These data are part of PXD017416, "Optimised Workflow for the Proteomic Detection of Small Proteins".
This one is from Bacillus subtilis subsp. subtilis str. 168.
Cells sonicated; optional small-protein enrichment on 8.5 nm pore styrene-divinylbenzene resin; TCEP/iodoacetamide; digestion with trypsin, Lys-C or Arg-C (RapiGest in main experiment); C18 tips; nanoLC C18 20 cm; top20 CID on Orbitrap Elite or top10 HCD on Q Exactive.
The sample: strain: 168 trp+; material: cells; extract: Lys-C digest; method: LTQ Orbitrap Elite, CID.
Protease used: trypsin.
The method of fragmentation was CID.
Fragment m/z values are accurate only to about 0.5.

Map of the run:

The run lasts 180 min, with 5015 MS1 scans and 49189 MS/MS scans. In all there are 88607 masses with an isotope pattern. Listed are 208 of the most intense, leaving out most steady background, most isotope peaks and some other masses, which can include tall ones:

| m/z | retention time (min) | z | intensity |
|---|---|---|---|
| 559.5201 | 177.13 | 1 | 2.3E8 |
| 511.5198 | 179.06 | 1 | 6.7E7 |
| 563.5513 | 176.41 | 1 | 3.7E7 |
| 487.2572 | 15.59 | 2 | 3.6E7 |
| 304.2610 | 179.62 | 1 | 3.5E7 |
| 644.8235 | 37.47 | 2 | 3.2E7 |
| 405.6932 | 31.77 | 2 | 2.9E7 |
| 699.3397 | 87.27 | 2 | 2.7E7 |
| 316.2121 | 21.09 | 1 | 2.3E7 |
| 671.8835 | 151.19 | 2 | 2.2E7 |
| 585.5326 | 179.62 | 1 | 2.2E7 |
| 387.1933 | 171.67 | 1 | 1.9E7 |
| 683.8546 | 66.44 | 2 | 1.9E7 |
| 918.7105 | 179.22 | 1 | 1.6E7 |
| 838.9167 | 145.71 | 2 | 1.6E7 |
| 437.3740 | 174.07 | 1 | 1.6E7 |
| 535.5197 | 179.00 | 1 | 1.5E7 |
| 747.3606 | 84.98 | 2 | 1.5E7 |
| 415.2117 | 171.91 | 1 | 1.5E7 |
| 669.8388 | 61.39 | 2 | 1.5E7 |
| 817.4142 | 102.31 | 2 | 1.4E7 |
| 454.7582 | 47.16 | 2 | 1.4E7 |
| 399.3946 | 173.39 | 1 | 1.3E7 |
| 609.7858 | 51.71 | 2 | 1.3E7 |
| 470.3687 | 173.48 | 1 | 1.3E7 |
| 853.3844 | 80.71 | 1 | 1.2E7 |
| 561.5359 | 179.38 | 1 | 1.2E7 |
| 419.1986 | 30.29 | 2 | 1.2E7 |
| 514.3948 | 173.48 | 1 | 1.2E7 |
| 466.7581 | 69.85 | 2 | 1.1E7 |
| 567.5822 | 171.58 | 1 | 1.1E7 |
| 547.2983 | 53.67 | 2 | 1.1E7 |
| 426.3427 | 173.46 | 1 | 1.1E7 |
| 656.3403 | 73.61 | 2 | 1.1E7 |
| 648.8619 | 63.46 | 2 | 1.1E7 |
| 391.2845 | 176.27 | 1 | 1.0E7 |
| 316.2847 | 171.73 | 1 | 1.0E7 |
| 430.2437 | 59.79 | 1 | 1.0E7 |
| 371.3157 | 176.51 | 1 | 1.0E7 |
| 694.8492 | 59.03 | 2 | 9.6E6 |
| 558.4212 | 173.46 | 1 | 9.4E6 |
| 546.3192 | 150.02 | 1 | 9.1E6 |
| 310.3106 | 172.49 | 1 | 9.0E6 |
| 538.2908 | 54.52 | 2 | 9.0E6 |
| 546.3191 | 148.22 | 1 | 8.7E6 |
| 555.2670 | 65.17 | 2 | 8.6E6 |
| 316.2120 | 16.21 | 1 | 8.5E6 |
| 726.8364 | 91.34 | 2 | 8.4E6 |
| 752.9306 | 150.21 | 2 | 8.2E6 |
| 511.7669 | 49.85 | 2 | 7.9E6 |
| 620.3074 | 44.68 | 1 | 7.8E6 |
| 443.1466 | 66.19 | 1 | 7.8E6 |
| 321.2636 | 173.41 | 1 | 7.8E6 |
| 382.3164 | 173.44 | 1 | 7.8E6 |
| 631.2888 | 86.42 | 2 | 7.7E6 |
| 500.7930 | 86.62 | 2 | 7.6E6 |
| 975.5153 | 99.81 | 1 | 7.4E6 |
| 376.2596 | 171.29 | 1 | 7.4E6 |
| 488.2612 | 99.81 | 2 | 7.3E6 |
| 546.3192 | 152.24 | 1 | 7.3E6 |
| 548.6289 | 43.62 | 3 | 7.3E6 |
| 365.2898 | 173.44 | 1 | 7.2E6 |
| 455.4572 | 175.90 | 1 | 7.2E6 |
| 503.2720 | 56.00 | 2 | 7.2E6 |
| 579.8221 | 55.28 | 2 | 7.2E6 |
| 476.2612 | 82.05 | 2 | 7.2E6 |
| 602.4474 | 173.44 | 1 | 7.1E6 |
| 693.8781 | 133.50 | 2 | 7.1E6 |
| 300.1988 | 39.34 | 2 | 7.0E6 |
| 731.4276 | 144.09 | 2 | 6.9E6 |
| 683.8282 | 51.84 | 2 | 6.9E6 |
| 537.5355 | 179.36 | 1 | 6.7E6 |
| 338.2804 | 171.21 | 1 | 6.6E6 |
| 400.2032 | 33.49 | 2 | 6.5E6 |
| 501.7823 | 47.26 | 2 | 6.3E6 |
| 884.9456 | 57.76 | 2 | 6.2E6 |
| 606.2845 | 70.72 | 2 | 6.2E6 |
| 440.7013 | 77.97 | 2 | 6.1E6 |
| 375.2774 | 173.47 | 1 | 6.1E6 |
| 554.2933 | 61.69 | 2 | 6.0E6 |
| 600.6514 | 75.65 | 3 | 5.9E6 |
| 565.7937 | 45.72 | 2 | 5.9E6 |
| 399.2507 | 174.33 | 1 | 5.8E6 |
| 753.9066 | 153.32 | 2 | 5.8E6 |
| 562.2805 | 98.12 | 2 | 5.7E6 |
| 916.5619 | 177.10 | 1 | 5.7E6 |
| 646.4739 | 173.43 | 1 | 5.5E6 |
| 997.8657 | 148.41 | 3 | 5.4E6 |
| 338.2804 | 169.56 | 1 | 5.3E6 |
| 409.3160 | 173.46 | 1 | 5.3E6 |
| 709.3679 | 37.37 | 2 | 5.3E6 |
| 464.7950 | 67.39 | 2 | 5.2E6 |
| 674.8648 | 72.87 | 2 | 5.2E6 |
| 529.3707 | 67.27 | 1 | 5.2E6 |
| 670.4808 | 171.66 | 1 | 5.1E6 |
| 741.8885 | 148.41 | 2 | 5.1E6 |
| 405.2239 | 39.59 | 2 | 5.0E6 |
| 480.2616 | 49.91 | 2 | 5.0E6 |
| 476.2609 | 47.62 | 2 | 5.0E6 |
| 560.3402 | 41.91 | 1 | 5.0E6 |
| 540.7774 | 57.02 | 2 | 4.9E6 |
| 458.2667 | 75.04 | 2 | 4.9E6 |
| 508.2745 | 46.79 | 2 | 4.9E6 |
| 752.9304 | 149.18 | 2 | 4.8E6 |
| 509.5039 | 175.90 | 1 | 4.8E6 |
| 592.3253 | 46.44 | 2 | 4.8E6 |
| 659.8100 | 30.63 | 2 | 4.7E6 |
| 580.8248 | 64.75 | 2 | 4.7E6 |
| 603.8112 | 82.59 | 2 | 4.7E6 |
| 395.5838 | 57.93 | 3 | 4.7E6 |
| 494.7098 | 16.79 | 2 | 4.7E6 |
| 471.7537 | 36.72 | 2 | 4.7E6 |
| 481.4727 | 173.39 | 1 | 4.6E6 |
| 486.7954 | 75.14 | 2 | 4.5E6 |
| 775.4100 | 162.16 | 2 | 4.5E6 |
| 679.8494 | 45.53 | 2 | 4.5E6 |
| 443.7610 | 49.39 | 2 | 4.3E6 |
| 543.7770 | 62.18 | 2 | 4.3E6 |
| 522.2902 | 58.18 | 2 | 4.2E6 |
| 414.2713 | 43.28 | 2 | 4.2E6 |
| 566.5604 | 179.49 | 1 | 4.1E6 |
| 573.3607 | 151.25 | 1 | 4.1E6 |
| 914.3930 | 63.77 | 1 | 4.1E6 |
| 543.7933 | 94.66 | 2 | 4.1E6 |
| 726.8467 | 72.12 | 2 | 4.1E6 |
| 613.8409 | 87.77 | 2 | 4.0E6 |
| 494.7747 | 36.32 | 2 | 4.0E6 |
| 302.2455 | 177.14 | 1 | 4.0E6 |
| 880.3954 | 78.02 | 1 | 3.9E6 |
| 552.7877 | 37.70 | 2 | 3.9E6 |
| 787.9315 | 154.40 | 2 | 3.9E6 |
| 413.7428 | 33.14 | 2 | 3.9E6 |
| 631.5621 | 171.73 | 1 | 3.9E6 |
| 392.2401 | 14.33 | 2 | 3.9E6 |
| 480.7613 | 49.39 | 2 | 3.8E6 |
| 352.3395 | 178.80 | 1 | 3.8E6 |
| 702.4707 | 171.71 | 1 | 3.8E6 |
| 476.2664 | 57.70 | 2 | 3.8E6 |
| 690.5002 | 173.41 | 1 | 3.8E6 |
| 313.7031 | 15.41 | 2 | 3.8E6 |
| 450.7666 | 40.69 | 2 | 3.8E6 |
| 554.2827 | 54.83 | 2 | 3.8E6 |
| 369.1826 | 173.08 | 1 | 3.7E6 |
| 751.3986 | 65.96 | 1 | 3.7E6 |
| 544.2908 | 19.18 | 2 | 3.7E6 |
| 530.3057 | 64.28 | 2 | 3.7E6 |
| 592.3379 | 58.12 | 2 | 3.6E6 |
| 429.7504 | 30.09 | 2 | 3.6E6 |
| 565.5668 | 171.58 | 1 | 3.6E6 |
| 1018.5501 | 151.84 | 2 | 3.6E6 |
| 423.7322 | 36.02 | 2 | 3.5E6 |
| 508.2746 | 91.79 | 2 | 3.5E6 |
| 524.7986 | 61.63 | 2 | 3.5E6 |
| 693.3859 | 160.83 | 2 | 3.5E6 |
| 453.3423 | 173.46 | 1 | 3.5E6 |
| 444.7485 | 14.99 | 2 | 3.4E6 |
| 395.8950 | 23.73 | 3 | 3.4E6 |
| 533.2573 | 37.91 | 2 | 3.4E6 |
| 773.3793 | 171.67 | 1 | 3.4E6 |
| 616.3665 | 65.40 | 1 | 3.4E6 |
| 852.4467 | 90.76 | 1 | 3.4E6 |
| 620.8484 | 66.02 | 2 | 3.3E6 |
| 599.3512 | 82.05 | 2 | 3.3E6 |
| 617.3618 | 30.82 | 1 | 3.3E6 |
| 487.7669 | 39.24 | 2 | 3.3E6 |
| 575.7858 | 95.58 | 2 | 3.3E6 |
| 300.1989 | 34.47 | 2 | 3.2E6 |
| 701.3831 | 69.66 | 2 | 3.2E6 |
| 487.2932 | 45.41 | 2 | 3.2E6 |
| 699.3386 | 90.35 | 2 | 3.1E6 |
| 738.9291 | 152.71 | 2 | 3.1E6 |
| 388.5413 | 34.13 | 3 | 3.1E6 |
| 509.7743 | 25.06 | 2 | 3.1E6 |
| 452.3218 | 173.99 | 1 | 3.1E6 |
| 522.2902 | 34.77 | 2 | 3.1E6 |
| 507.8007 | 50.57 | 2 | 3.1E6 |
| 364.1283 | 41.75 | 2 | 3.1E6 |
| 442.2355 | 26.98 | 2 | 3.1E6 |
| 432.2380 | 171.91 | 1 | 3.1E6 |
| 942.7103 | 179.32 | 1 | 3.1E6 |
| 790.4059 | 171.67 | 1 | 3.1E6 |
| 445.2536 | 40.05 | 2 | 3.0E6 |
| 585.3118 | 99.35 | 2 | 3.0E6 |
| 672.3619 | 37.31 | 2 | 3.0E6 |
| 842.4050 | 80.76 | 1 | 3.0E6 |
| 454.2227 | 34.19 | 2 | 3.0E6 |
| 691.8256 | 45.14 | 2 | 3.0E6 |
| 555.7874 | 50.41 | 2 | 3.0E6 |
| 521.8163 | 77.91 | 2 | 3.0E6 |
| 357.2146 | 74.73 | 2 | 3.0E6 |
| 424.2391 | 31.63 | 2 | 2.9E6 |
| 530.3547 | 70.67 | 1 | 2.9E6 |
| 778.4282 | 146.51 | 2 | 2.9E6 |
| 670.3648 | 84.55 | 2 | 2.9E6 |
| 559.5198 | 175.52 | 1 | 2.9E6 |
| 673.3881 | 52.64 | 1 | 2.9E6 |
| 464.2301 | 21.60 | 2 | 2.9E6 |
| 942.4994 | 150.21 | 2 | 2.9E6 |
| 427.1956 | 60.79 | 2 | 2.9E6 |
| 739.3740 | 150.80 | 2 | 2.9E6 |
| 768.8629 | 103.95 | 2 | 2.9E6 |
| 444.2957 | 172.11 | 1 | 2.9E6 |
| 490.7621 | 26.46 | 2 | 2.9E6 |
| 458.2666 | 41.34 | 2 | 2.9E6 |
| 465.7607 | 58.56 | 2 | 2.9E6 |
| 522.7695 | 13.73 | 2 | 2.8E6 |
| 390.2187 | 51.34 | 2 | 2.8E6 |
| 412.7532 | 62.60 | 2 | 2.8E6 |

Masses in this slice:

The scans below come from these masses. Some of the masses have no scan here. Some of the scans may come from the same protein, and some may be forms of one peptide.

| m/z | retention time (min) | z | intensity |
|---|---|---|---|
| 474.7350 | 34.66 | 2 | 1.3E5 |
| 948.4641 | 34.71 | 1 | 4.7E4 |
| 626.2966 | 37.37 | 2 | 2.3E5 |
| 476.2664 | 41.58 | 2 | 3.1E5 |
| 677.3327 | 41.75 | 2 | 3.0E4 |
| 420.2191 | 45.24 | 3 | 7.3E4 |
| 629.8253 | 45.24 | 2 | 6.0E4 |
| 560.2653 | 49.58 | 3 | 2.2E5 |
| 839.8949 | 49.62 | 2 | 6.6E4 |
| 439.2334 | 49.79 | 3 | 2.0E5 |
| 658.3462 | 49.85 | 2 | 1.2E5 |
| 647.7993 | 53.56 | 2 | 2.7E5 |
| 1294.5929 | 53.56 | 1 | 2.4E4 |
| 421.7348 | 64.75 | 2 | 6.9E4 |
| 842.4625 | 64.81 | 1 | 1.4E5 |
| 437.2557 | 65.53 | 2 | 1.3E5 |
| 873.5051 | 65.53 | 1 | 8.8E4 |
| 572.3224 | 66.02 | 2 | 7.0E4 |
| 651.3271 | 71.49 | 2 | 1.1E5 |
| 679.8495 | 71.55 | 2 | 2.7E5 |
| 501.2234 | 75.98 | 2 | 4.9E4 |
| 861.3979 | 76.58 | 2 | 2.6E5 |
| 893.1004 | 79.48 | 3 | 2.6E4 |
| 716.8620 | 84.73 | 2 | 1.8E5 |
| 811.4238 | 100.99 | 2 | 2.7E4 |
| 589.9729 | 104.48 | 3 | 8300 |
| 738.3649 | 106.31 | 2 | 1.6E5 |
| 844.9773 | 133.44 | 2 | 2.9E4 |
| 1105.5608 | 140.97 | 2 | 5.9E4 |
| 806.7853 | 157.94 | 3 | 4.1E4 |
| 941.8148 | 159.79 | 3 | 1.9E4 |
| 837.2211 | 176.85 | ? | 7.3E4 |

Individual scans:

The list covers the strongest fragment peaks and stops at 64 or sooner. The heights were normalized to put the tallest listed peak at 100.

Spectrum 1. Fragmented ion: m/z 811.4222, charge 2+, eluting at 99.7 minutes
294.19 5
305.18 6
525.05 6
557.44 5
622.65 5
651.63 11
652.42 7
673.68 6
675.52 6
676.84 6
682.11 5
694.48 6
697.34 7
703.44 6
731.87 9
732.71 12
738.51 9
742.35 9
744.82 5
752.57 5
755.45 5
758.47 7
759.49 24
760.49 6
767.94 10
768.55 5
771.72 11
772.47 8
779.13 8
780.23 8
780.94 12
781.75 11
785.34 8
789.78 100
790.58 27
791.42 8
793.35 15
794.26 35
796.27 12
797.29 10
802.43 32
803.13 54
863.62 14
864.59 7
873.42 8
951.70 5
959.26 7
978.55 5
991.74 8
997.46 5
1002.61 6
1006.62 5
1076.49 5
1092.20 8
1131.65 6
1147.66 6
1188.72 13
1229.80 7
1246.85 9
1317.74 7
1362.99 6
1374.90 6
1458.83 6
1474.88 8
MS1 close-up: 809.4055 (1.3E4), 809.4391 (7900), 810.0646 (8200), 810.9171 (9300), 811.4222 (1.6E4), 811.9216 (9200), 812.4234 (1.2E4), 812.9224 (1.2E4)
Peptide call: [Carbamyl]-RVMTLDMGTVVAGTK, 75%
Fragment annotation: {"y3": 305.18, "y6-NH3": 557.44, "y7": 675.52, "y8": 732.71, "b14^2": 738.51, "b6-NH3": 742.35, "b6": 759.49, "b6 13C": 760.49, "p-H2O^2": 802.43, "y9": 863.62, "y9 13C": 864.59, "b7-NH3": 873.42, "y10": 978.55, "b10": 1147.66, "b11-NH3": 1229.80, "b11": 1246.85, "b12": 1317.74, "b13": 1374.90, "b14-NH3": 1458.83}

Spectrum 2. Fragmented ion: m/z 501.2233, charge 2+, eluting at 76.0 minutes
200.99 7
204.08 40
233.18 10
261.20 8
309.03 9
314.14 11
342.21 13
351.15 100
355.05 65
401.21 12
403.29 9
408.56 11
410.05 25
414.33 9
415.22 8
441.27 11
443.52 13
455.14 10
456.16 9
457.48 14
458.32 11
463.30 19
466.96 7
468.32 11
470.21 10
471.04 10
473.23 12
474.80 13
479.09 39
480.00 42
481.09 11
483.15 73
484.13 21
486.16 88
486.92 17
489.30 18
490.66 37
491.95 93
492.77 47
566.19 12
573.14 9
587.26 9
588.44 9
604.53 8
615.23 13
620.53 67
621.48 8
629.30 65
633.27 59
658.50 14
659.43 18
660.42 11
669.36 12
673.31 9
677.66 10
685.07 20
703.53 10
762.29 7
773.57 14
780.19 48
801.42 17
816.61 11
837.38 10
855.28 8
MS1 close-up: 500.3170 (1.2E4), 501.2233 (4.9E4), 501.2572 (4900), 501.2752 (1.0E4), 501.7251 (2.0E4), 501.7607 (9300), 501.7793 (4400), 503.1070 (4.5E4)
Peptide call: EAGDMFFGK, 75%
Fragment annotation: {"b2": 200.99, "y2": 204.08, "y3": 351.15, "b4-H2O": 355.05, "y7^2": 401.21, "b5-H2O": 486.16, "p-H2O^2": 491.95, "y5": 629.30, "b6-H2O": 633.27, "b7-H2O": 780.19, "y7": 801.42, "b8-H2O": 837.38, "b8": 855.28}

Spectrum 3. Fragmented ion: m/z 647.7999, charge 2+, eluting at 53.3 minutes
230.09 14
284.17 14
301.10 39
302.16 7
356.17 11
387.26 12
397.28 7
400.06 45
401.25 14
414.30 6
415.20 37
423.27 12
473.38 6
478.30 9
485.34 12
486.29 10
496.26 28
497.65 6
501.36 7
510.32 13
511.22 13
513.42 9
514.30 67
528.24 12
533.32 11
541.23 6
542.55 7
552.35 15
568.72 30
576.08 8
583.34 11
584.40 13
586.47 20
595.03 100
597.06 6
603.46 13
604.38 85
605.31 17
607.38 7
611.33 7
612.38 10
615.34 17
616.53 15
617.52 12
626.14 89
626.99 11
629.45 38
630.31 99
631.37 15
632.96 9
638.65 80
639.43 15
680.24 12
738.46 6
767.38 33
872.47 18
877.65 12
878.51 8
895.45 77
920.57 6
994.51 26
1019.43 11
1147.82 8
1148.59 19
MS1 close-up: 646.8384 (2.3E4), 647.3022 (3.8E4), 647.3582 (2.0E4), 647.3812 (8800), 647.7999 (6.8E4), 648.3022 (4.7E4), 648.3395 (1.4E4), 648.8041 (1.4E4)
Peptide call: [Carbamyl]-DAAVQSQEFEK, 85%
Fragment annotation: {"b2": 230.09, "b3": 301.10, "b4": 400.06, "b4 13C": 401.25, "y3": 423.27, "y8^2": 497.65, "b5-H2O": 510.32, "b5": 528.24, "y9^2": 533.32, "y4": 552.35, "y10^2": 568.72, "b6": 615.34, "p-H2O^2": 638.65, "y5": 680.24, "y6": 767.38, "b8": 872.47, "y7": 895.45, "y8": 994.51, "b9": 1019.43, "b10": 1148.59}

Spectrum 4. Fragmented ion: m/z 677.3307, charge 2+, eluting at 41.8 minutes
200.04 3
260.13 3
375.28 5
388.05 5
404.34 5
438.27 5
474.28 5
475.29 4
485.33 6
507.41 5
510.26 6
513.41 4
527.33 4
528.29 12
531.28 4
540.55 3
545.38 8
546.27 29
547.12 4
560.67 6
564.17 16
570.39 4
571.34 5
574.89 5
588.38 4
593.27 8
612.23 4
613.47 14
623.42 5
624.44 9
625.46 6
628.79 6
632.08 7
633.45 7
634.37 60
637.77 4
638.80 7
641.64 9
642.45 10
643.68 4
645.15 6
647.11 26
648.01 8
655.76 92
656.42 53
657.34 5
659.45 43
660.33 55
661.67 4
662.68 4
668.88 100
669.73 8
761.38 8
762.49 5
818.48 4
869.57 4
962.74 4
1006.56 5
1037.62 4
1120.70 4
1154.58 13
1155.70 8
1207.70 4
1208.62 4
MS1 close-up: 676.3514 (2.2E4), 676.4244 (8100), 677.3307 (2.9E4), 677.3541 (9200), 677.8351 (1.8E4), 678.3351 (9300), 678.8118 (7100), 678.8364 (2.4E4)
Peptide call: [Carbamyl]-RPGMYIGSTNSK, 35%
Fragment annotation: {"b1": 200.04, "b4": 485.33, "y6": 593.27, "b6": 761.38, "b6 13C": 762.49, "b7": 818.48, "y8": 869.57, "b9": 1006.56, "b10": 1120.70, "y11": 1154.58, "y11 13C": 1155.70, "b11": 1207.70, "b11 13C": 1208.62}

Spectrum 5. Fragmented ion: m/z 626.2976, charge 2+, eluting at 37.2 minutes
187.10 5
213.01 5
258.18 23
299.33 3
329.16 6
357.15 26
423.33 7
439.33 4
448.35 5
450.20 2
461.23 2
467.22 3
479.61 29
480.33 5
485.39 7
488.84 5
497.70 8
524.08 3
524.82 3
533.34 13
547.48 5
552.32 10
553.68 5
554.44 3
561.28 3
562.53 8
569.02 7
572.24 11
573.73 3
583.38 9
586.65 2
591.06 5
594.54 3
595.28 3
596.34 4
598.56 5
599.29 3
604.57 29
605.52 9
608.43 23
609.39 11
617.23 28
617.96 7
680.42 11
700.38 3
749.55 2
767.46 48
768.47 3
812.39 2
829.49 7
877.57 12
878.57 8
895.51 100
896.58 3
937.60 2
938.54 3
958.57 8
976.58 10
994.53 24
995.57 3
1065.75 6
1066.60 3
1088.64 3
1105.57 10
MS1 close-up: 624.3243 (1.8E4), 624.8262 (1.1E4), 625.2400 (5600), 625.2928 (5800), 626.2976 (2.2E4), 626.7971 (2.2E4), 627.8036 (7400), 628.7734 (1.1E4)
Relative to scan 3, this peptide measures about 43.00 Da lighter. Recurring here: that scan's y3, y4, y5, y6, y7, y8, y8^2 and y9^2. Moved by the same mass: scan 3's b2 to 187.10, b3 to 258.18, b4 to 357.15, b5 to 485.39, b6 to 572.24.
Peptide call: DAAVQSQEFEK, 99%
Fragment annotation: {"b2": 187.10, "b3": 258.18, "b4": 357.15, "y3": 423.33, "y7^2": 448.35, "b5-H2O": 467.22, "b5": 485.39, "y8^2": 497.70, "y9^2": 533.34, "y4": 552.32, "b6": 572.24, "p-H2O^2": 617.23, "y5": 680.42, "b7": 700.38, "y6": 767.46, "y6 13C": 768.47, "b8-NH3": 812.39, "b8": 829.49, "y7-H2O": 877.57, "y7-H2O 13C": 878.57, "y7": 895.51, "y7 13C": 896.58, "b9-H2O": 958.57, "b9 or y8-H2O": 976.58, "y8": 994.53, "y8 13C": 995.57, "y9": 1065.75, "y9 13C": 1066.60, "b10": 1105.57}

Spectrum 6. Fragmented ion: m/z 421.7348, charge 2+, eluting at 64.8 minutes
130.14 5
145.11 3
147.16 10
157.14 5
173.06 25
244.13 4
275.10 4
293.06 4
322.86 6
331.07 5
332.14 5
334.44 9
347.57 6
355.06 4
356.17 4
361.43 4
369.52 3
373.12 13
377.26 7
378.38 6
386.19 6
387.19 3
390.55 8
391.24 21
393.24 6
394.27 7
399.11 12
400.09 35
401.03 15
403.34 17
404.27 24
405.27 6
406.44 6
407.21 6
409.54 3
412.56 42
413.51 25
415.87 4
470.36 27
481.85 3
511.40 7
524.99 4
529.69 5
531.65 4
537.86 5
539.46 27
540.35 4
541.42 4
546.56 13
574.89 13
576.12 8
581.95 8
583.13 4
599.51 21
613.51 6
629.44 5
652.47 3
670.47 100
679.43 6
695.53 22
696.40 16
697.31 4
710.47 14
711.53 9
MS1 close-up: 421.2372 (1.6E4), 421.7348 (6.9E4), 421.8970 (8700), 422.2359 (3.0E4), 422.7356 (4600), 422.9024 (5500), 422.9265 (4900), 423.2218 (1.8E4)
Peptide call: [Carbamyl]-EAEPLLK, 90%
Fragment annotation: {"y1-NH3": 130.14, "a1": 145.11, "y1": 147.16, "b1": 173.06, "b2": 244.13, "b3": 373.12, "p-H2O^2": 412.56, "y4": 470.36, "y5": 599.51, "y6-H2O": 652.47, "y6": 670.47, "b6": 696.40, "b6 13C": 697.31}

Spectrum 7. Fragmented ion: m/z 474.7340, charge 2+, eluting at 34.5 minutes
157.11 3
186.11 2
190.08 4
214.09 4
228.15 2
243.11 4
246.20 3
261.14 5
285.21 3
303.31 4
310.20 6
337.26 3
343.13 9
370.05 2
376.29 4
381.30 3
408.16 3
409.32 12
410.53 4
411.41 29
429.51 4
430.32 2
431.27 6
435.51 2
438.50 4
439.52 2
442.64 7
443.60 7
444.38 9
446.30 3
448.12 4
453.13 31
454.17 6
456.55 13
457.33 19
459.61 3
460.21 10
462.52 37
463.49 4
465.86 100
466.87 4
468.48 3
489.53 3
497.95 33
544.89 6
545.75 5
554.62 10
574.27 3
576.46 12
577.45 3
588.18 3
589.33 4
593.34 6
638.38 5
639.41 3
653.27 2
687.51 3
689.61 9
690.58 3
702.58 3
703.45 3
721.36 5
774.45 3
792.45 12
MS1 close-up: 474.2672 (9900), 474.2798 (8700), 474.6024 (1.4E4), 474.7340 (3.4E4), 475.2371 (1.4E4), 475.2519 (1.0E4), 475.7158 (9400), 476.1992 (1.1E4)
Peptide call: [Carbamyl]-IAQTETDK, 90%
Fragment annotation: {"b1": 157.11, "b2": 228.15, "b4": 457.33, "p-H2O^2": 465.86, "y5": 593.34, "b6": 687.51, "y6-H2O": 703.45, "y6": 721.36, "y7": 792.45}

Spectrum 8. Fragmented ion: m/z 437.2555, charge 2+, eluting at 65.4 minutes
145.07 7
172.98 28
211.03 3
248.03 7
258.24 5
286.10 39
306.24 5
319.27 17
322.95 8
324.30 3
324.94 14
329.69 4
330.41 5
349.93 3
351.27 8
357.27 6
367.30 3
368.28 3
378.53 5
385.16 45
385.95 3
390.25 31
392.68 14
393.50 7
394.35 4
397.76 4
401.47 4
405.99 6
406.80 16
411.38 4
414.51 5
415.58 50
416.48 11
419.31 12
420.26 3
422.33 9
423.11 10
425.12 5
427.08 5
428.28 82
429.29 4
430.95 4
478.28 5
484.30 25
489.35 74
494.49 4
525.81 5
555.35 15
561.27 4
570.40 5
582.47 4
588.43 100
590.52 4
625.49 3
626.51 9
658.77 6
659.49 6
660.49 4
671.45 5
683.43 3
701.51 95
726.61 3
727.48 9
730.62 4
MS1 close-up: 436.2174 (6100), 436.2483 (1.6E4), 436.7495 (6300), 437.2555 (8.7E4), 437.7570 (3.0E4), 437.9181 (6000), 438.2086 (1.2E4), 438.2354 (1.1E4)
Peptide call: [Carbamyl]-EIVVAATK, 90%
Fragment annotation: {"a1": 145.07, "b1": 172.98, "a2": 258.24, "b2": 286.10, "y3": 319.27, "a3": 357.27, "b3-H2O": 367.30, "b3": 385.16, "y4": 390.25, "p-H2O^2": 428.28, "b4": 484.30, "y5": 489.35, "b5": 555.35, "y6-H2O": 570.40, "y6": 588.43, "b6": 626.51, "y7": 701.51, "b7": 727.48}

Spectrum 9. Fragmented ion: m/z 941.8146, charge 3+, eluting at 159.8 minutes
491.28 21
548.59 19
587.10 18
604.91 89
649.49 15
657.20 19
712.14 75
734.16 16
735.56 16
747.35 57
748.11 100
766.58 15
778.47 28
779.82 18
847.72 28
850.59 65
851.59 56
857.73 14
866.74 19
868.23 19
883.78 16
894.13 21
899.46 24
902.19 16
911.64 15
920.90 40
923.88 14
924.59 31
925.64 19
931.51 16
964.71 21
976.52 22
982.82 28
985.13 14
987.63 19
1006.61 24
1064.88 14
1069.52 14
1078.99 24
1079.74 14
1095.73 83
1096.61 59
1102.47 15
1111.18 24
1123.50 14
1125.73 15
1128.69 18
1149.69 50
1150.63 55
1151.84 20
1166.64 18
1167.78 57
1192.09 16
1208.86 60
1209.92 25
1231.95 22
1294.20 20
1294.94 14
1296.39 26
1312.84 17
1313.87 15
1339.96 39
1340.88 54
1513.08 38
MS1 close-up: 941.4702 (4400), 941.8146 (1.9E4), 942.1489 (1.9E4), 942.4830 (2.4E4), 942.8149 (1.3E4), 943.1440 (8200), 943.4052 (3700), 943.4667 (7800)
Peptide call: [Carbamyl]-VIDENIRVIIMTAYGELDMIQESK, 75%
Fragment annotation: {"y4": 491.28, "b9^2": 548.59, "b10^2": 604.91, "y11^2": 657.20, "b12-H2O^2": 712.14, "y13-H2O^2": 734.16, "y6": 735.56, "y7": 850.59, "b15-H2O^2": 857.73, "b15^2": 866.74, "b8-H2O": 964.71, "b8": 982.82, "b17^2": 987.63, "b9": 1095.73, "b9 13C": 1096.61, "y10": 1149.69, "b10": 1208.86, "b10 13C": 1209.92, "y11": 1312.84, "y11 13C": 1313.87}

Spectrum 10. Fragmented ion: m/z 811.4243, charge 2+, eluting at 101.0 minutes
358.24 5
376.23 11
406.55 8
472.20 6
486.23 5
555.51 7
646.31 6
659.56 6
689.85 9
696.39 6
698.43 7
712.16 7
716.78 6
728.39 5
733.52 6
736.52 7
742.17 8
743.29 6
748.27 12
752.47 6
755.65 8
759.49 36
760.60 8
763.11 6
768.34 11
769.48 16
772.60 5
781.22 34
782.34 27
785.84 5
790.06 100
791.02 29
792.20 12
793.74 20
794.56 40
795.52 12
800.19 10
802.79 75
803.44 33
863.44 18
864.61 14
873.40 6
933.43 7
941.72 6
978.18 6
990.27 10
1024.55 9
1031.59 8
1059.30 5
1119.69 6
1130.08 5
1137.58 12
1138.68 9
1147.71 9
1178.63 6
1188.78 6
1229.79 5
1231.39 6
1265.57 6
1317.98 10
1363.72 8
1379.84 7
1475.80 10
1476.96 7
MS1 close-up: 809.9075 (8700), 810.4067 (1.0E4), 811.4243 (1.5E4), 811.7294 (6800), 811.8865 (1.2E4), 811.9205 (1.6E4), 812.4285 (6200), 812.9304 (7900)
Peptide call: [Carbamyl]-RVMTLDMGTVVAGTK, 40%
Fragment annotation: {"y4": 376.23, "y14^2": 712.16, "b6": 759.49, "b6 13C": 760.60, "p-H2O^2": 802.79, "y9": 863.44, "b7-NH3": 873.40, "b9-NH3": 1031.59, "a10": 1119.69, "b10": 1147.71, "b11-NH3": 1229.79, "b12": 1317.98, "b14": 1475.80, "b14 13C": 1476.96}

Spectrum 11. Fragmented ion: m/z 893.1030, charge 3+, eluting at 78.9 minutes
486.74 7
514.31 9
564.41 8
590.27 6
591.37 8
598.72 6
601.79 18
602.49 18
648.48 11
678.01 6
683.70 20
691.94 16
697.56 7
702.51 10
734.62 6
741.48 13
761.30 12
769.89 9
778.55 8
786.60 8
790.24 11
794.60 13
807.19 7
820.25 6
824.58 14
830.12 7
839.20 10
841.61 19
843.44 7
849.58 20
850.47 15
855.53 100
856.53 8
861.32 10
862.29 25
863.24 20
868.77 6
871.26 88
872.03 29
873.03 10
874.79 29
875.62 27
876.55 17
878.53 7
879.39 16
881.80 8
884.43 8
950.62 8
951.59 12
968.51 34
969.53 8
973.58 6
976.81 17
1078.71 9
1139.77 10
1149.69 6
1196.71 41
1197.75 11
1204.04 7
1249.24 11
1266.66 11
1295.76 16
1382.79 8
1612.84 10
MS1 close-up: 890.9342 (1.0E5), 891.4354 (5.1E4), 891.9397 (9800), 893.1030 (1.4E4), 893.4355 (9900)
Peptide call: [Carbamyl]-HSTSRLVGSPPGYVGYDEGGQLTEK, 35%
Fragment annotation: {"y12^2": 648.48, "b13^2": 691.94, "a6": 697.56, "b14^2": 741.48, "b15^2": 769.89, "y15^2": 807.19, "b7": 824.58, "y16^2": 855.53, "b9-H2O": 950.62, "b9-NH3": 951.59, "b9": 968.51, "b9 13C": 969.53, "b18^2": 973.58, "y10": 1139.77, "y11": 1196.71, "y11 13C": 1197.75, "y24^2": 1249.24, "y12": 1295.76, "b13": 1382.79, "y15": 1612.84}

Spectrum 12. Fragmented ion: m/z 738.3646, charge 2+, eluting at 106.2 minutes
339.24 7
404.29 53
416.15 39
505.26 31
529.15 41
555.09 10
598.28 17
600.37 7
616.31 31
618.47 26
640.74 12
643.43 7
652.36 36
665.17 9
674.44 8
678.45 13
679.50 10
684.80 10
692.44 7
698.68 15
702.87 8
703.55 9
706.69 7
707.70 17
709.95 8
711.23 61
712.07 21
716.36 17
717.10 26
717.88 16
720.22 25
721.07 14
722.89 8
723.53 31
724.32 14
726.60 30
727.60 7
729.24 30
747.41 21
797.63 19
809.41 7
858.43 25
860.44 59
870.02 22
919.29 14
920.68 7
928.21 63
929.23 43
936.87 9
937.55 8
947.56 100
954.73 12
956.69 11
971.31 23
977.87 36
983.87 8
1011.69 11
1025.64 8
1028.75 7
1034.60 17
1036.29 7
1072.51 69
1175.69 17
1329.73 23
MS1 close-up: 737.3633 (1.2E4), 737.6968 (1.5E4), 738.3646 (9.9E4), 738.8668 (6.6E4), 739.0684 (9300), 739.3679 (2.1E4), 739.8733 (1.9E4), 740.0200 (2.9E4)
Peptide call: [Carbamyl]-EQDLSIELTDAAK, 90%
Fragment annotation: {"y4": 404.29, "b3": 416.15, "y5": 505.26, "b4": 529.15, "b5-H2O": 598.28, "y6-H2O": 600.37, "b5": 616.31, "y6": 618.47, "y12-H2O^2": 643.43, "y12^2": 652.36, "p-H2O^2": 729.24, "y7": 747.41, "b7": 858.43, "y8": 860.44, "y9": 947.56, "b9": 1072.51, "y11": 1175.69, "b12": 1329.73}

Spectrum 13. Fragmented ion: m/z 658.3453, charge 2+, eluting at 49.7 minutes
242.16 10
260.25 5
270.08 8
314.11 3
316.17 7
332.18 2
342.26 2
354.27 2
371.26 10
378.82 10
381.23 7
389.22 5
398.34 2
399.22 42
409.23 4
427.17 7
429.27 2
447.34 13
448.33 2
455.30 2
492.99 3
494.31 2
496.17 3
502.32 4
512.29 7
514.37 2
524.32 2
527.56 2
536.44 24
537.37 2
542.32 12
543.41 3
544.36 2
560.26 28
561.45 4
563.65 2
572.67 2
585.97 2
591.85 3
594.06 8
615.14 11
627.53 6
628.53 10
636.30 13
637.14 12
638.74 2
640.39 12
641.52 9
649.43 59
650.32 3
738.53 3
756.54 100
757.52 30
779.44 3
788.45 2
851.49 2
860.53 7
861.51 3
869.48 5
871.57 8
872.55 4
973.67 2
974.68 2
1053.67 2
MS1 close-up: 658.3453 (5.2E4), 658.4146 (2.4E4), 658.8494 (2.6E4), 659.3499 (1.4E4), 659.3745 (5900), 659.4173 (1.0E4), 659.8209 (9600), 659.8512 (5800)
Peptide call: EDSLDPVIGRSK, 99%
Fragment annotation: {"b3-H2O": 314.11, "b3": 332.18, "y7^2": 378.82, "b4-H2O": 427.17, "y4-H2O": 429.27, "y4": 447.34, "y4 13C": 448.33, "y9^2": 492.99, "y10^2": 536.44, "b5-H2O or y5-H2O": 542.32, "b5": 560.26, "b5 13C": 561.45, "y11^2": 594.06, "p-H2O^2": 649.43, "y7": 756.54, "y7 13C": 757.52, "b8-H2O": 851.49, "b8": 869.48, "y8": 871.57, "y8 13C": 872.55, "y10-H2O": 1053.67}

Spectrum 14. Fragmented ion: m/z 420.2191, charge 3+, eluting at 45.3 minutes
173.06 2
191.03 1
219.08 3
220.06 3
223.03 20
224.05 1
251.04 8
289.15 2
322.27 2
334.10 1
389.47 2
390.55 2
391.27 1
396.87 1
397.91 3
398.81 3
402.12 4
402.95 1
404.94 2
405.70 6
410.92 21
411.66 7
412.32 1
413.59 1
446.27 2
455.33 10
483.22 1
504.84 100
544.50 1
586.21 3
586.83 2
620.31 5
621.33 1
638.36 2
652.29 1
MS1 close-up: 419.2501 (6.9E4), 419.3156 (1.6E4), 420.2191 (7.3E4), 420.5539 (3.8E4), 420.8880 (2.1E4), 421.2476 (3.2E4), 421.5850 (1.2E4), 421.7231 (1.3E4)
Peptide call: SYVEYLNRSK, 90%
Fragment annotation: {"a2": 223.03, "b2": 251.04, "y7^2": 455.33, "y8^2": 504.84, "y9^2": 586.21}

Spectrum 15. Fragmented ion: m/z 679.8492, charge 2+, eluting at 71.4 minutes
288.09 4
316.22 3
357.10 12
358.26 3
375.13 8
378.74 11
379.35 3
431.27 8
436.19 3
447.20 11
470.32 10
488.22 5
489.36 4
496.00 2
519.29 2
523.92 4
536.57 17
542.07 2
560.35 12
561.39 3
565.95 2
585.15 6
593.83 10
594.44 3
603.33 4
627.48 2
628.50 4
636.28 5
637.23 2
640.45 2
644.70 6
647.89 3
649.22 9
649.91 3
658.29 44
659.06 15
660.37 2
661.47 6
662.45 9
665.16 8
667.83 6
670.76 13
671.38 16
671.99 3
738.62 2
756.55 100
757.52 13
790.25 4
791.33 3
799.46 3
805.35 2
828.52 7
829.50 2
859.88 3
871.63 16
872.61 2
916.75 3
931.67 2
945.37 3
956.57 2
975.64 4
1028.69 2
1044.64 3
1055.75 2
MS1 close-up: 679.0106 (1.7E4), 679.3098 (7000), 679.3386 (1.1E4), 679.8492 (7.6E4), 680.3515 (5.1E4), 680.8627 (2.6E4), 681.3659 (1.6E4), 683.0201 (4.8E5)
Against scan 13, the neutral mass is about 43.01 Da heavier. Shared peaks include that scan's y4, y7, y7^2, y8, y10^2 and y11^2. Shifted by that mass: scan 13's b3 to 375.13, b5 to 603.33.
Peptide call: [Carbamyl]-EDSLDPVIGRSK, 85%
Fragment annotation: {"b2": 288.09, "b3-H2O": 357.10, "b3-H2O 13C": 358.26, "b3": 375.13, "y7^2": 378.74, "y4": 447.20, "b4-H2O": 470.32, "b4": 488.22, "y10^2": 536.57, "y5": 560.35, "y5 13C": 561.39, "y11^2": 593.83, "b5": 603.33, "p-H2O^2": 670.76, "y7": 756.55, "y7 13C": 757.52, "b7": 799.46, "y8": 871.63, "y8 13C": 872.61}

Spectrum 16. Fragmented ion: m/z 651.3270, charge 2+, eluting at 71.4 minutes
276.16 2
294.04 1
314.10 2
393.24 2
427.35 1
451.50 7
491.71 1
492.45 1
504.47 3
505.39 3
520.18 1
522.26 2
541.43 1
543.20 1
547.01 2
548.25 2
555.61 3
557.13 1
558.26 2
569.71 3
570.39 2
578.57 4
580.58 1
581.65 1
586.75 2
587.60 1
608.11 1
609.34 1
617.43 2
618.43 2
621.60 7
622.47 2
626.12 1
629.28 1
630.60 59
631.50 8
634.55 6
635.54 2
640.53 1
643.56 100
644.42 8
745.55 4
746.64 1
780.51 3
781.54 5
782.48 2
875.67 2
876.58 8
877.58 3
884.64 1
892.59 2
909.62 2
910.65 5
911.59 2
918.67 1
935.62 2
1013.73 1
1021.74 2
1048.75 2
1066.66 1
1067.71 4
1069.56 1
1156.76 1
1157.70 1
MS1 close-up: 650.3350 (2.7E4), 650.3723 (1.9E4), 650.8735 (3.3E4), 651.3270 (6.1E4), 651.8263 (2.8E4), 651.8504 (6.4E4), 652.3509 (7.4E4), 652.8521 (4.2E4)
Peptide call: [Carbamyl]-SYVEYLNRSK, 35%
Fragment annotation: {"b3": 393.24, "y4": 504.47, "b4": 522.26}

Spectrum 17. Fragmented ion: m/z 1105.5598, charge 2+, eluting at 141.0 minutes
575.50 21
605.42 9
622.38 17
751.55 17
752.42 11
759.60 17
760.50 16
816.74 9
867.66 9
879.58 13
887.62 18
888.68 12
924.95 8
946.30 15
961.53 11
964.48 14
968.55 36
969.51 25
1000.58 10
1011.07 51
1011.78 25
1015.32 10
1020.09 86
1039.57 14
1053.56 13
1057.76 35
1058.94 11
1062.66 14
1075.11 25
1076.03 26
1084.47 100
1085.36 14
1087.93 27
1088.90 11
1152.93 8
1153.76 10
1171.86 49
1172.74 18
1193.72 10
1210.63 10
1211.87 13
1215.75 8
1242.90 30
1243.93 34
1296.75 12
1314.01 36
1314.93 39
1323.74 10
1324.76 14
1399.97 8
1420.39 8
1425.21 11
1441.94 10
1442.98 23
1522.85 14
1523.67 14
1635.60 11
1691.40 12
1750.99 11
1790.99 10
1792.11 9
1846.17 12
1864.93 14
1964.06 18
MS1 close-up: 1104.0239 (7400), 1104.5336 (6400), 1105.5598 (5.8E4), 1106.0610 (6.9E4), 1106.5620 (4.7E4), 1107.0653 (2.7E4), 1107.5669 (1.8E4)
Peptide call: [Carbamyl]-EGYQTFQAANGLQALDIVTK, 85%
Fragment annotation: {"y5": 575.50, "b5-NH3": 605.42, "b5": 622.38, "b6-H2O": 751.55, "y7": 759.60, "b7-H2O": 879.58, "y8": 887.62, "y8 13C": 888.68, "b8": 968.55, "b8 13C": 969.51, "y9": 1000.58, "b9": 1039.57, "y10": 1057.76, "y10 13C": 1058.94, "y11-H2O or b10": 1153.76, "y11": 1171.86, "y11 13C": 1172.74, "b11": 1210.63, "y12": 1242.90, "y13": 1314.01, "b12": 1323.74, "y14": 1441.94, "b14": 1522.85, "b14 13C": 1523.67, "b16": 1750.99}

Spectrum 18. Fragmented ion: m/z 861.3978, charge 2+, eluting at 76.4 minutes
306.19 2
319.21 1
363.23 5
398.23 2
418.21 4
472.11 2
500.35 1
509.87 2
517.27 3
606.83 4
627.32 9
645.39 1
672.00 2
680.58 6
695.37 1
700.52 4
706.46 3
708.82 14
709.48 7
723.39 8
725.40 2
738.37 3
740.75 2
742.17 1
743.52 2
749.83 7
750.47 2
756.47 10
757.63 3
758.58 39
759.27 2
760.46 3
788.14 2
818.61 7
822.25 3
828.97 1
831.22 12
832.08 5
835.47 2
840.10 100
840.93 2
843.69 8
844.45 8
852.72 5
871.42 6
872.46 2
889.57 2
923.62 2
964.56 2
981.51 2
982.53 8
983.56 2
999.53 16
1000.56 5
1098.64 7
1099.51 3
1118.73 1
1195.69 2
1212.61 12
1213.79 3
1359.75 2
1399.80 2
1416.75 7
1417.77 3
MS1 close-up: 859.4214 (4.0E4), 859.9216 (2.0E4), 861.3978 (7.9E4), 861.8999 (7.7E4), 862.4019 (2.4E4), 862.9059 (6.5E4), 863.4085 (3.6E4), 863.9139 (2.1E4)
Peptide call: [Carbamyl]-YVGFNVQDETQNHK, 85%
Fragment annotation: {"b2": 306.19, "b3": 363.23, "y3": 398.23, "y10^2": 606.83, "y5": 627.32, "y11^2": 680.58, "b6-NH3": 706.46, "y12^2": 708.82, "b6": 723.39, "y6-H2O": 738.37, "y6": 756.47, "y6 13C": 757.63, "y13^2": 758.58, "y7": 871.42, "y7 13C": 872.46, "y8-H2O": 981.51, "y8-NH3": 982.53, "y8-NH3 13C": 983.56, "y8": 999.53, "y8 13C": 1000.56, "y9": 1098.64, "y9 13C": 1099.51, "y10": 1212.61, "y10 13C": 1213.79, "y12": 1416.75, "y12 13C": 1417.77}

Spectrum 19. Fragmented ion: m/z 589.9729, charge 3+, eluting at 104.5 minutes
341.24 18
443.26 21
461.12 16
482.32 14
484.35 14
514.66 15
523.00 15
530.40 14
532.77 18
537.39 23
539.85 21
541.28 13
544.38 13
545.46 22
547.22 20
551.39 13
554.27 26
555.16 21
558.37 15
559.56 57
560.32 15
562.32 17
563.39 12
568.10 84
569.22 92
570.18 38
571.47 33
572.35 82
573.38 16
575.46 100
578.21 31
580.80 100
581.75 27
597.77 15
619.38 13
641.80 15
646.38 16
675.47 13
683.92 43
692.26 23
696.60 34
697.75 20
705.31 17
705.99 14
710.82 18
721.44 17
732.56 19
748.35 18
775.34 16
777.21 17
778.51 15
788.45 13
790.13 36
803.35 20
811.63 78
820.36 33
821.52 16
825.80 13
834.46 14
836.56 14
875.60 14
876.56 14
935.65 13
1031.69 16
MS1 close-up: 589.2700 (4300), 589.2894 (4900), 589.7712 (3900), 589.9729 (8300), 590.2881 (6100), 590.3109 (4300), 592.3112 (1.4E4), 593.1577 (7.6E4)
Peptide call: unidentified

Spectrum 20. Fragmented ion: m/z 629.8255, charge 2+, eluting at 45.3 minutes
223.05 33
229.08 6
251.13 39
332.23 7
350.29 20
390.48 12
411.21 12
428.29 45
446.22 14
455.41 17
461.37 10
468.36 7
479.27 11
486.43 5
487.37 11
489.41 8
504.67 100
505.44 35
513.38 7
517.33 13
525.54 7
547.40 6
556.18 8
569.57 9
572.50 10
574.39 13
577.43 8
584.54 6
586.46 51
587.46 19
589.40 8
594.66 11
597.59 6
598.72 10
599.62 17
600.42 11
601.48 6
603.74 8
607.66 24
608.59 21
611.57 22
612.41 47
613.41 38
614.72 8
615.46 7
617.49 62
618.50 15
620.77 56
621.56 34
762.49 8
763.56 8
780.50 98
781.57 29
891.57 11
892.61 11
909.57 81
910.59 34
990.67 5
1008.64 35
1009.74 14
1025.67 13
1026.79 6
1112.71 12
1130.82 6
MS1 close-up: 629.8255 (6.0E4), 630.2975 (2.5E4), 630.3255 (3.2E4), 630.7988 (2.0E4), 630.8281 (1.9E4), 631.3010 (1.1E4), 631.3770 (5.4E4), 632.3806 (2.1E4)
The same neutral mass as scan 14, at another charge and at about the same time. Recurring here: that scan's b2, y7^2 and y9^2.
Peptide call: SYVEYLNRSK, 99%
Fragment annotation: {"a2": 223.05, "b2": 251.13, "b3-H2O": 332.23, "b3": 350.29, "y7^2": 455.41, "b4-H2O": 461.37, "b4": 479.27, "y4-H2O": 486.43, "y4-NH3": 487.37, "b8^2": 513.38, "y9-H2O^2": 577.43, "y9^2": 586.46, "y5": 617.49, "y5 13C": 618.50, "p-H2O^2": 620.77, "y6-H2O": 762.49, "y6": 780.50, "y6 13C": 781.57, "y7-H2O": 891.57, "y7-NH3": 892.61, "y7": 909.57, "y7 13C": 910.59, "y8-H2O": 990.67, "y8": 1008.64, "y8 13C": 1009.74, "b8": 1025.67, "b8 13C": 1026.79, "b9": 1112.71}

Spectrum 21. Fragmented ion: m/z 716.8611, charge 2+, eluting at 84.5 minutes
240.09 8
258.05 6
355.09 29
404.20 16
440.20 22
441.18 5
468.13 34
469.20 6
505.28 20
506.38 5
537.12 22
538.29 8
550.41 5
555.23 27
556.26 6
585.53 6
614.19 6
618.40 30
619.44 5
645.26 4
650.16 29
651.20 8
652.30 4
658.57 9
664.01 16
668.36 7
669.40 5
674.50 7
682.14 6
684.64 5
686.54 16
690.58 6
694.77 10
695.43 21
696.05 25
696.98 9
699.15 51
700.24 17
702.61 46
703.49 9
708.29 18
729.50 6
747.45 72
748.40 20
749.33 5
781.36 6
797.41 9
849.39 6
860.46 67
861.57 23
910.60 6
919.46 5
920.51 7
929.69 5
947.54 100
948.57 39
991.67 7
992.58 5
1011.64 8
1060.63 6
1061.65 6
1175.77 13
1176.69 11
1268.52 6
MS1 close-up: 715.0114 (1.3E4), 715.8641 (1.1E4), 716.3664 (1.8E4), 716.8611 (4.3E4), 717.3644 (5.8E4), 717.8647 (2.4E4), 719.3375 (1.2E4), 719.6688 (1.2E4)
Relative to scan 12, the neutral mass is about 43.01 Da lighter. The peaks in common include that scan's y4, y5, y6, y7, y8, y9 and y11.
Peptide call: EQDLSIELTDAAK, 99%
Fragment annotation: {"b2-H2O": 240.09, "b2": 258.05, "b3-H2O": 355.09, "y4": 404.20, "b4-H2O": 468.13, "y5": 505.28, "y5 13C": 506.38, "b5-H2O": 555.23, "y6": 618.40, "y6 13C": 619.44, "b6-H2O": 668.36, "y7-H2O": 729.50, "y7": 747.45, "y7 13C": 748.40, "b7-H2O": 797.41, "y8": 860.46, "y8 13C": 861.57, "b8-H2O": 910.60, "y9": 947.54, "y9 13C": 948.57, "y10": 1060.63, "y11": 1175.77, "y11 13C": 1176.69}

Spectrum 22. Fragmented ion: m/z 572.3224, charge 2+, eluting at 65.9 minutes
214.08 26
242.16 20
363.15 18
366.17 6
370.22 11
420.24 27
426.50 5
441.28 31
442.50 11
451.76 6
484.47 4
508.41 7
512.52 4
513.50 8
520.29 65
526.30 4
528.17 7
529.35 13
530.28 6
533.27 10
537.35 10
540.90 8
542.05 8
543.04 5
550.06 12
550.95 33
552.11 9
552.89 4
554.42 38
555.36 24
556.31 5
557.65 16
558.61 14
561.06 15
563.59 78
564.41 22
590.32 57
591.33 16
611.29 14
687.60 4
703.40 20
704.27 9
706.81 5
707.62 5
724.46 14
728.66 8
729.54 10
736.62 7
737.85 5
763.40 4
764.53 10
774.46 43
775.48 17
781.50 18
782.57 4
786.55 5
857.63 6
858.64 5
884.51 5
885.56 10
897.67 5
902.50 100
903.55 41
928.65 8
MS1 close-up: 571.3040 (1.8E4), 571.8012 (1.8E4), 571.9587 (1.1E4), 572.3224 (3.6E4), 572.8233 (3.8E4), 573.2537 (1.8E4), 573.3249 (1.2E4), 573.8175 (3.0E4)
Peptide call: [Carbamidomethyl]-ALQALGLGSEK, 80%
Fragment annotation: {"a2": 214.08, "b2": 242.16, "y3": 363.15, "b3": 370.22, "y4": 420.24, "b4": 441.28, "y9^2": 451.76, "y10^2": 508.41, "a5": 526.30, "y5": 533.27, "b5-NH3": 537.35, "b5": 554.42, "p-H2O^2": 563.59, "y6": 590.32, "y6 13C": 591.33, "b6": 611.29, "y7": 703.40, "y7 13C": 704.27, "b7": 724.46, "b8-H2O": 763.40, "b8-NH3": 764.53, "y8": 774.46, "y8 13C": 775.48, "b8": 781.50, "b8 13C": 782.57, "y9-H2O": 884.51, "y9": 902.50, "y9 13C": 903.55}

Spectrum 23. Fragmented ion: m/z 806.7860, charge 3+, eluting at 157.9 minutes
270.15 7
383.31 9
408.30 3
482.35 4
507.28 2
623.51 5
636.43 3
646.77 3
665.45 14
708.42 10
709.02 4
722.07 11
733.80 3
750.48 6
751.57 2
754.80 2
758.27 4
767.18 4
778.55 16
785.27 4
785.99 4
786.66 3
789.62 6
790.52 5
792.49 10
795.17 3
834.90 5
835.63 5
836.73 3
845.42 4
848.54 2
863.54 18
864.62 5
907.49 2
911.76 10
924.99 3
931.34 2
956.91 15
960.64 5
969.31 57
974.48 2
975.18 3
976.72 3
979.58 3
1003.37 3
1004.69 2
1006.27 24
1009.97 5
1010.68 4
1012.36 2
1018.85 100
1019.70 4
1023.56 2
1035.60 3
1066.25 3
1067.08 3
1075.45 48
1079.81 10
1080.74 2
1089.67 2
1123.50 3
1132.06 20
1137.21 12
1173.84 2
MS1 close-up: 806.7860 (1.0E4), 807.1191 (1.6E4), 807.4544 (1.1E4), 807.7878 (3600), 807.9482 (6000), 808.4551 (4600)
Peptide call: [Carbamyl]-ILIVDDQYGIRILLNEVFNK, 80%
Fragment annotation: {"b2": 270.15, "b3": 383.31, "y3": 408.30, "b4": 482.35, "y4": 507.28, "y10^2": 623.51, "y5": 636.43, "b11^2": 665.45, "y12^2": 708.42, "b12^2": 722.07, "y6": 750.48, "y6 13C": 751.57, "b13^2": 778.55, "y7": 863.54, "y7 13C": 864.62, "y15^2": 911.76, "b16^2": 956.91, "y16^2": 969.31, "y8": 976.72, "b17^2": 1006.27, "y17^2": 1018.85, "y18^2": 1075.45, "b18^2": 1079.81, "y9": 1089.67, "y19^2": 1132.06, "b10": 1173.84}

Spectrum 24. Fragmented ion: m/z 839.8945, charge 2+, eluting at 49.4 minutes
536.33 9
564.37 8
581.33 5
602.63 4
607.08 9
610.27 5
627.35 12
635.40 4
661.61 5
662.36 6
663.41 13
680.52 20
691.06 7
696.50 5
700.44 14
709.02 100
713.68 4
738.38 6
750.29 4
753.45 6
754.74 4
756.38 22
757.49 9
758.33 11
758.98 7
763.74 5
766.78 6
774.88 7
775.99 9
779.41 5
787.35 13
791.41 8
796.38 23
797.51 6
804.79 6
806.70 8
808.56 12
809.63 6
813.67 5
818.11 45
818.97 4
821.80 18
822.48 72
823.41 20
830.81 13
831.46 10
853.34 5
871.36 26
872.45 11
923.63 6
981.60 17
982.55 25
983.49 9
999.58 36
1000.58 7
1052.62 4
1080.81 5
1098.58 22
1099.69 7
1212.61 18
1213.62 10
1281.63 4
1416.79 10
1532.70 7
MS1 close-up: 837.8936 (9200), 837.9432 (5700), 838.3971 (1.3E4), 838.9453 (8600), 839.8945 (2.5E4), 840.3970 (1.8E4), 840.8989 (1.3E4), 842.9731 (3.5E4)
Relative to scan 18, the neutral mass is about 43.01 Da lighter. Shared peaks include scan 18's y6, y7, y8, y9, y10, y10^2, y12 and y12^2.
Peptide call: YVGFNVQDETQNHK, 99%
Fragment annotation: {"b5-NH3": 564.37, "b5": 581.33, "y10^2": 607.08, "y5-NH3": 610.27, "y5": 627.35, "b6-H2O": 662.36, "b6-NH3": 663.41, "b6 or y11^2": 680.52, "y12^2": 709.02, "y6-H2O": 738.38, "y6": 756.38, "y6 13C": 757.49, "b7-NH3": 791.41, "b7": 808.56, "b7 13C": 809.63, "p-H2O^2": 830.81, "y7-H2O": 853.34, "y7": 871.36, "y7 13C": 872.45, "b8": 923.63, "y8-NH3": 982.55, "y8-NH3 13C": 983.49, "y8": 999.58, "y8 13C": 1000.58, "b9": 1052.62, "y9": 1098.58, "y9 13C": 1099.69, "y10": 1212.61, "y10 13C": 1213.62, "b11": 1281.63, "y12": 1416.79, "b13": 1532.70}

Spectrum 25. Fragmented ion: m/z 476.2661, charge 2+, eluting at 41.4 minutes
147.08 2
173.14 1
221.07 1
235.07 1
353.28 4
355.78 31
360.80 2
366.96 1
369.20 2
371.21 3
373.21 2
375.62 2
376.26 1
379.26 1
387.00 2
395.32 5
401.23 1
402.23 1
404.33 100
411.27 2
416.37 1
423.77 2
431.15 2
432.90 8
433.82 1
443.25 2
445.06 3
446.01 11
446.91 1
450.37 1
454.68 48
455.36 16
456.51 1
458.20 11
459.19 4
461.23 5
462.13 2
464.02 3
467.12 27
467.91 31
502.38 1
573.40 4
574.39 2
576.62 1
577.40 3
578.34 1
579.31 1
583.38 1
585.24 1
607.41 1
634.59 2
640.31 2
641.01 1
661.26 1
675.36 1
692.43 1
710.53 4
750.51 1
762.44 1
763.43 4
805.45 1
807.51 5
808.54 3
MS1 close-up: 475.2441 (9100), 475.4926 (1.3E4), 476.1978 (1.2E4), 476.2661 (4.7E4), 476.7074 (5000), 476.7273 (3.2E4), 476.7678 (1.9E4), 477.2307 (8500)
Peptide call: [Carbamyl]-TPHAEILK, 85%
Fragment annotation: {"y6^2": 355.78, "y7-H2O^2": 395.32, "y7^2": 404.33, "p-H2O^2": 467.12, "y5": 573.40, "y5 13C": 574.39, "y6": 710.53, "y7": 807.51, "y7 13C": 808.54}

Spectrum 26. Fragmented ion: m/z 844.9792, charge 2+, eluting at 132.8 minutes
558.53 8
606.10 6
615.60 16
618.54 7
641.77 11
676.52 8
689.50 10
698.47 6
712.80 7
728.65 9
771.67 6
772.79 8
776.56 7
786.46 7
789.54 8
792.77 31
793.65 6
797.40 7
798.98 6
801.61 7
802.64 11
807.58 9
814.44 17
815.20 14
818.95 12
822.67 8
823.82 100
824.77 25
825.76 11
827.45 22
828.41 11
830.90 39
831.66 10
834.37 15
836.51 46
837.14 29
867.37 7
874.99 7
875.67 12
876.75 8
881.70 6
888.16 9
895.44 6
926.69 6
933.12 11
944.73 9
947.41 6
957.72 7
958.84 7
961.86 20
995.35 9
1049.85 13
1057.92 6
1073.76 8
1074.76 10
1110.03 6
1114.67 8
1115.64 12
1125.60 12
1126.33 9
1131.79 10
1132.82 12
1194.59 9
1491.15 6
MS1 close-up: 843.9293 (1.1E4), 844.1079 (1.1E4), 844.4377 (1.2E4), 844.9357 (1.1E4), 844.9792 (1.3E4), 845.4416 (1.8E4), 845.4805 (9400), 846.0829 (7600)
Peptide call: unknown

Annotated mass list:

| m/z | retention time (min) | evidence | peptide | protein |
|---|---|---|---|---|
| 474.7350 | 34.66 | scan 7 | [Carbamyl]-IAQTETDK | clpC |
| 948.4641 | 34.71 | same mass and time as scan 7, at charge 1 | [Carbamyl]-IAQTETDK | clpC |
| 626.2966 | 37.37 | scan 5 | DAAVQSQEFEK | clpC |
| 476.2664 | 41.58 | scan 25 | [Carbamyl]-TPHAEILK | metQ |
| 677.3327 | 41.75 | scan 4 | [Carbamyl]-RPGMYIGSTNSK (only a guess) | gyrB, if the peptide is right |
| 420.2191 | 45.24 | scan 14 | SYVEYLNRSK | gyrB |
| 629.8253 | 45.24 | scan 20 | SYVEYLNRSK | gyrB |
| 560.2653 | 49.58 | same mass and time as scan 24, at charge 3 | YVGFNVQDETQNHK | clpC |
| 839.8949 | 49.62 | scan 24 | YVGFNVQDETQNHK | clpC |
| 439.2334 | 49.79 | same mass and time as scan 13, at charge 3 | EDSLDPVIGRSK | clpC |
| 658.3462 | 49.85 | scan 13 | EDSLDPVIGRSK | clpC |
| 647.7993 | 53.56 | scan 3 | [Carbamyl]-DAAVQSQEFEK | clpC |
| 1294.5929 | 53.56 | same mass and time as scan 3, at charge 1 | [Carbamyl]-DAAVQSQEFEK | clpC |
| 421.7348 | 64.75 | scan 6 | [Carbamyl]-EAEPLLK | metQ |
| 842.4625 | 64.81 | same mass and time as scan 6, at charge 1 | [Carbamyl]-EAEPLLK | metQ |
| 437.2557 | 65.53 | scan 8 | [Carbamyl]-EIVVAATK | metQ |
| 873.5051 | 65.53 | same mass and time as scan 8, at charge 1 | [Carbamyl]-EIVVAATK | metQ |
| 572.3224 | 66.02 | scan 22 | [Carbamidomethyl]-ALQALGLGSEK (uncertain) | clpC, if the peptide is right |
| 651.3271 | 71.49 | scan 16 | [Carbamyl]-SYVEYLNRSK (only a guess) | gyrB, if the peptide is right |
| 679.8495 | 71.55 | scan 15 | [Carbamyl]-EDSLDPVIGRSK | clpC |
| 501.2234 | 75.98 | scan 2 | EAGDMFFGK (uncertain) | ctaC, if the peptide is right |
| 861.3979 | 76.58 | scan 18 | [Carbamyl]-YVGFNVQDETQNHK | clpC |
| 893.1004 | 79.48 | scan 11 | [Carbamyl]-HSTSRLVGSPPGYVGYDEGGQLTEK (only a guess) | clpC, if the peptide is right |
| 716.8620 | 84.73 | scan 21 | EQDLSIELTDAAK | clpC |
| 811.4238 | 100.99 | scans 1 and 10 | [Carbamyl]-RVMTLDMGTVVAGTK (uncertain) | clpC, if the peptide is right |
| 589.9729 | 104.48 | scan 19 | unknown | - |
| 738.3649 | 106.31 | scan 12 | [Carbamyl]-EQDLSIELTDAAK | clpC |
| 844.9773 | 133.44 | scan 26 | unknown | - |
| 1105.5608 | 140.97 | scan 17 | [Carbamyl]-EGYQTFQAANGLQALDIVTK | spo0F |
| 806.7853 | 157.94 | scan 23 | [Carbamyl]-ILIVDDQYGIRILLNEVFNK (uncertain) | spo0F, if the peptide is right |
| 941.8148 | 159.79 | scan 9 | [Carbamyl]-VIDENIRVIIMTAYGELDMIQESK (uncertain) | spo0F, if the peptide is right |
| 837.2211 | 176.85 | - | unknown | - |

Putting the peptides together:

- Scans 3, 5, 7, 12, 13, 15, 18, 21 and 24: 5 peptides of Negative regulator of genetic competence ClpC/MecB (clpC, P37571). These scans cover residues 176-187, 428-438, 491-498, 670-683 and 736-748 of its 810 residues. Scans 1, 10, 11 and 22 may belong here too.
- Scans 6, 8 and 25: 3 peptides of Methionine-binding lipoprotein MetQ (metQ, O32167). These scans cover residues 32-54 of its 274 residues.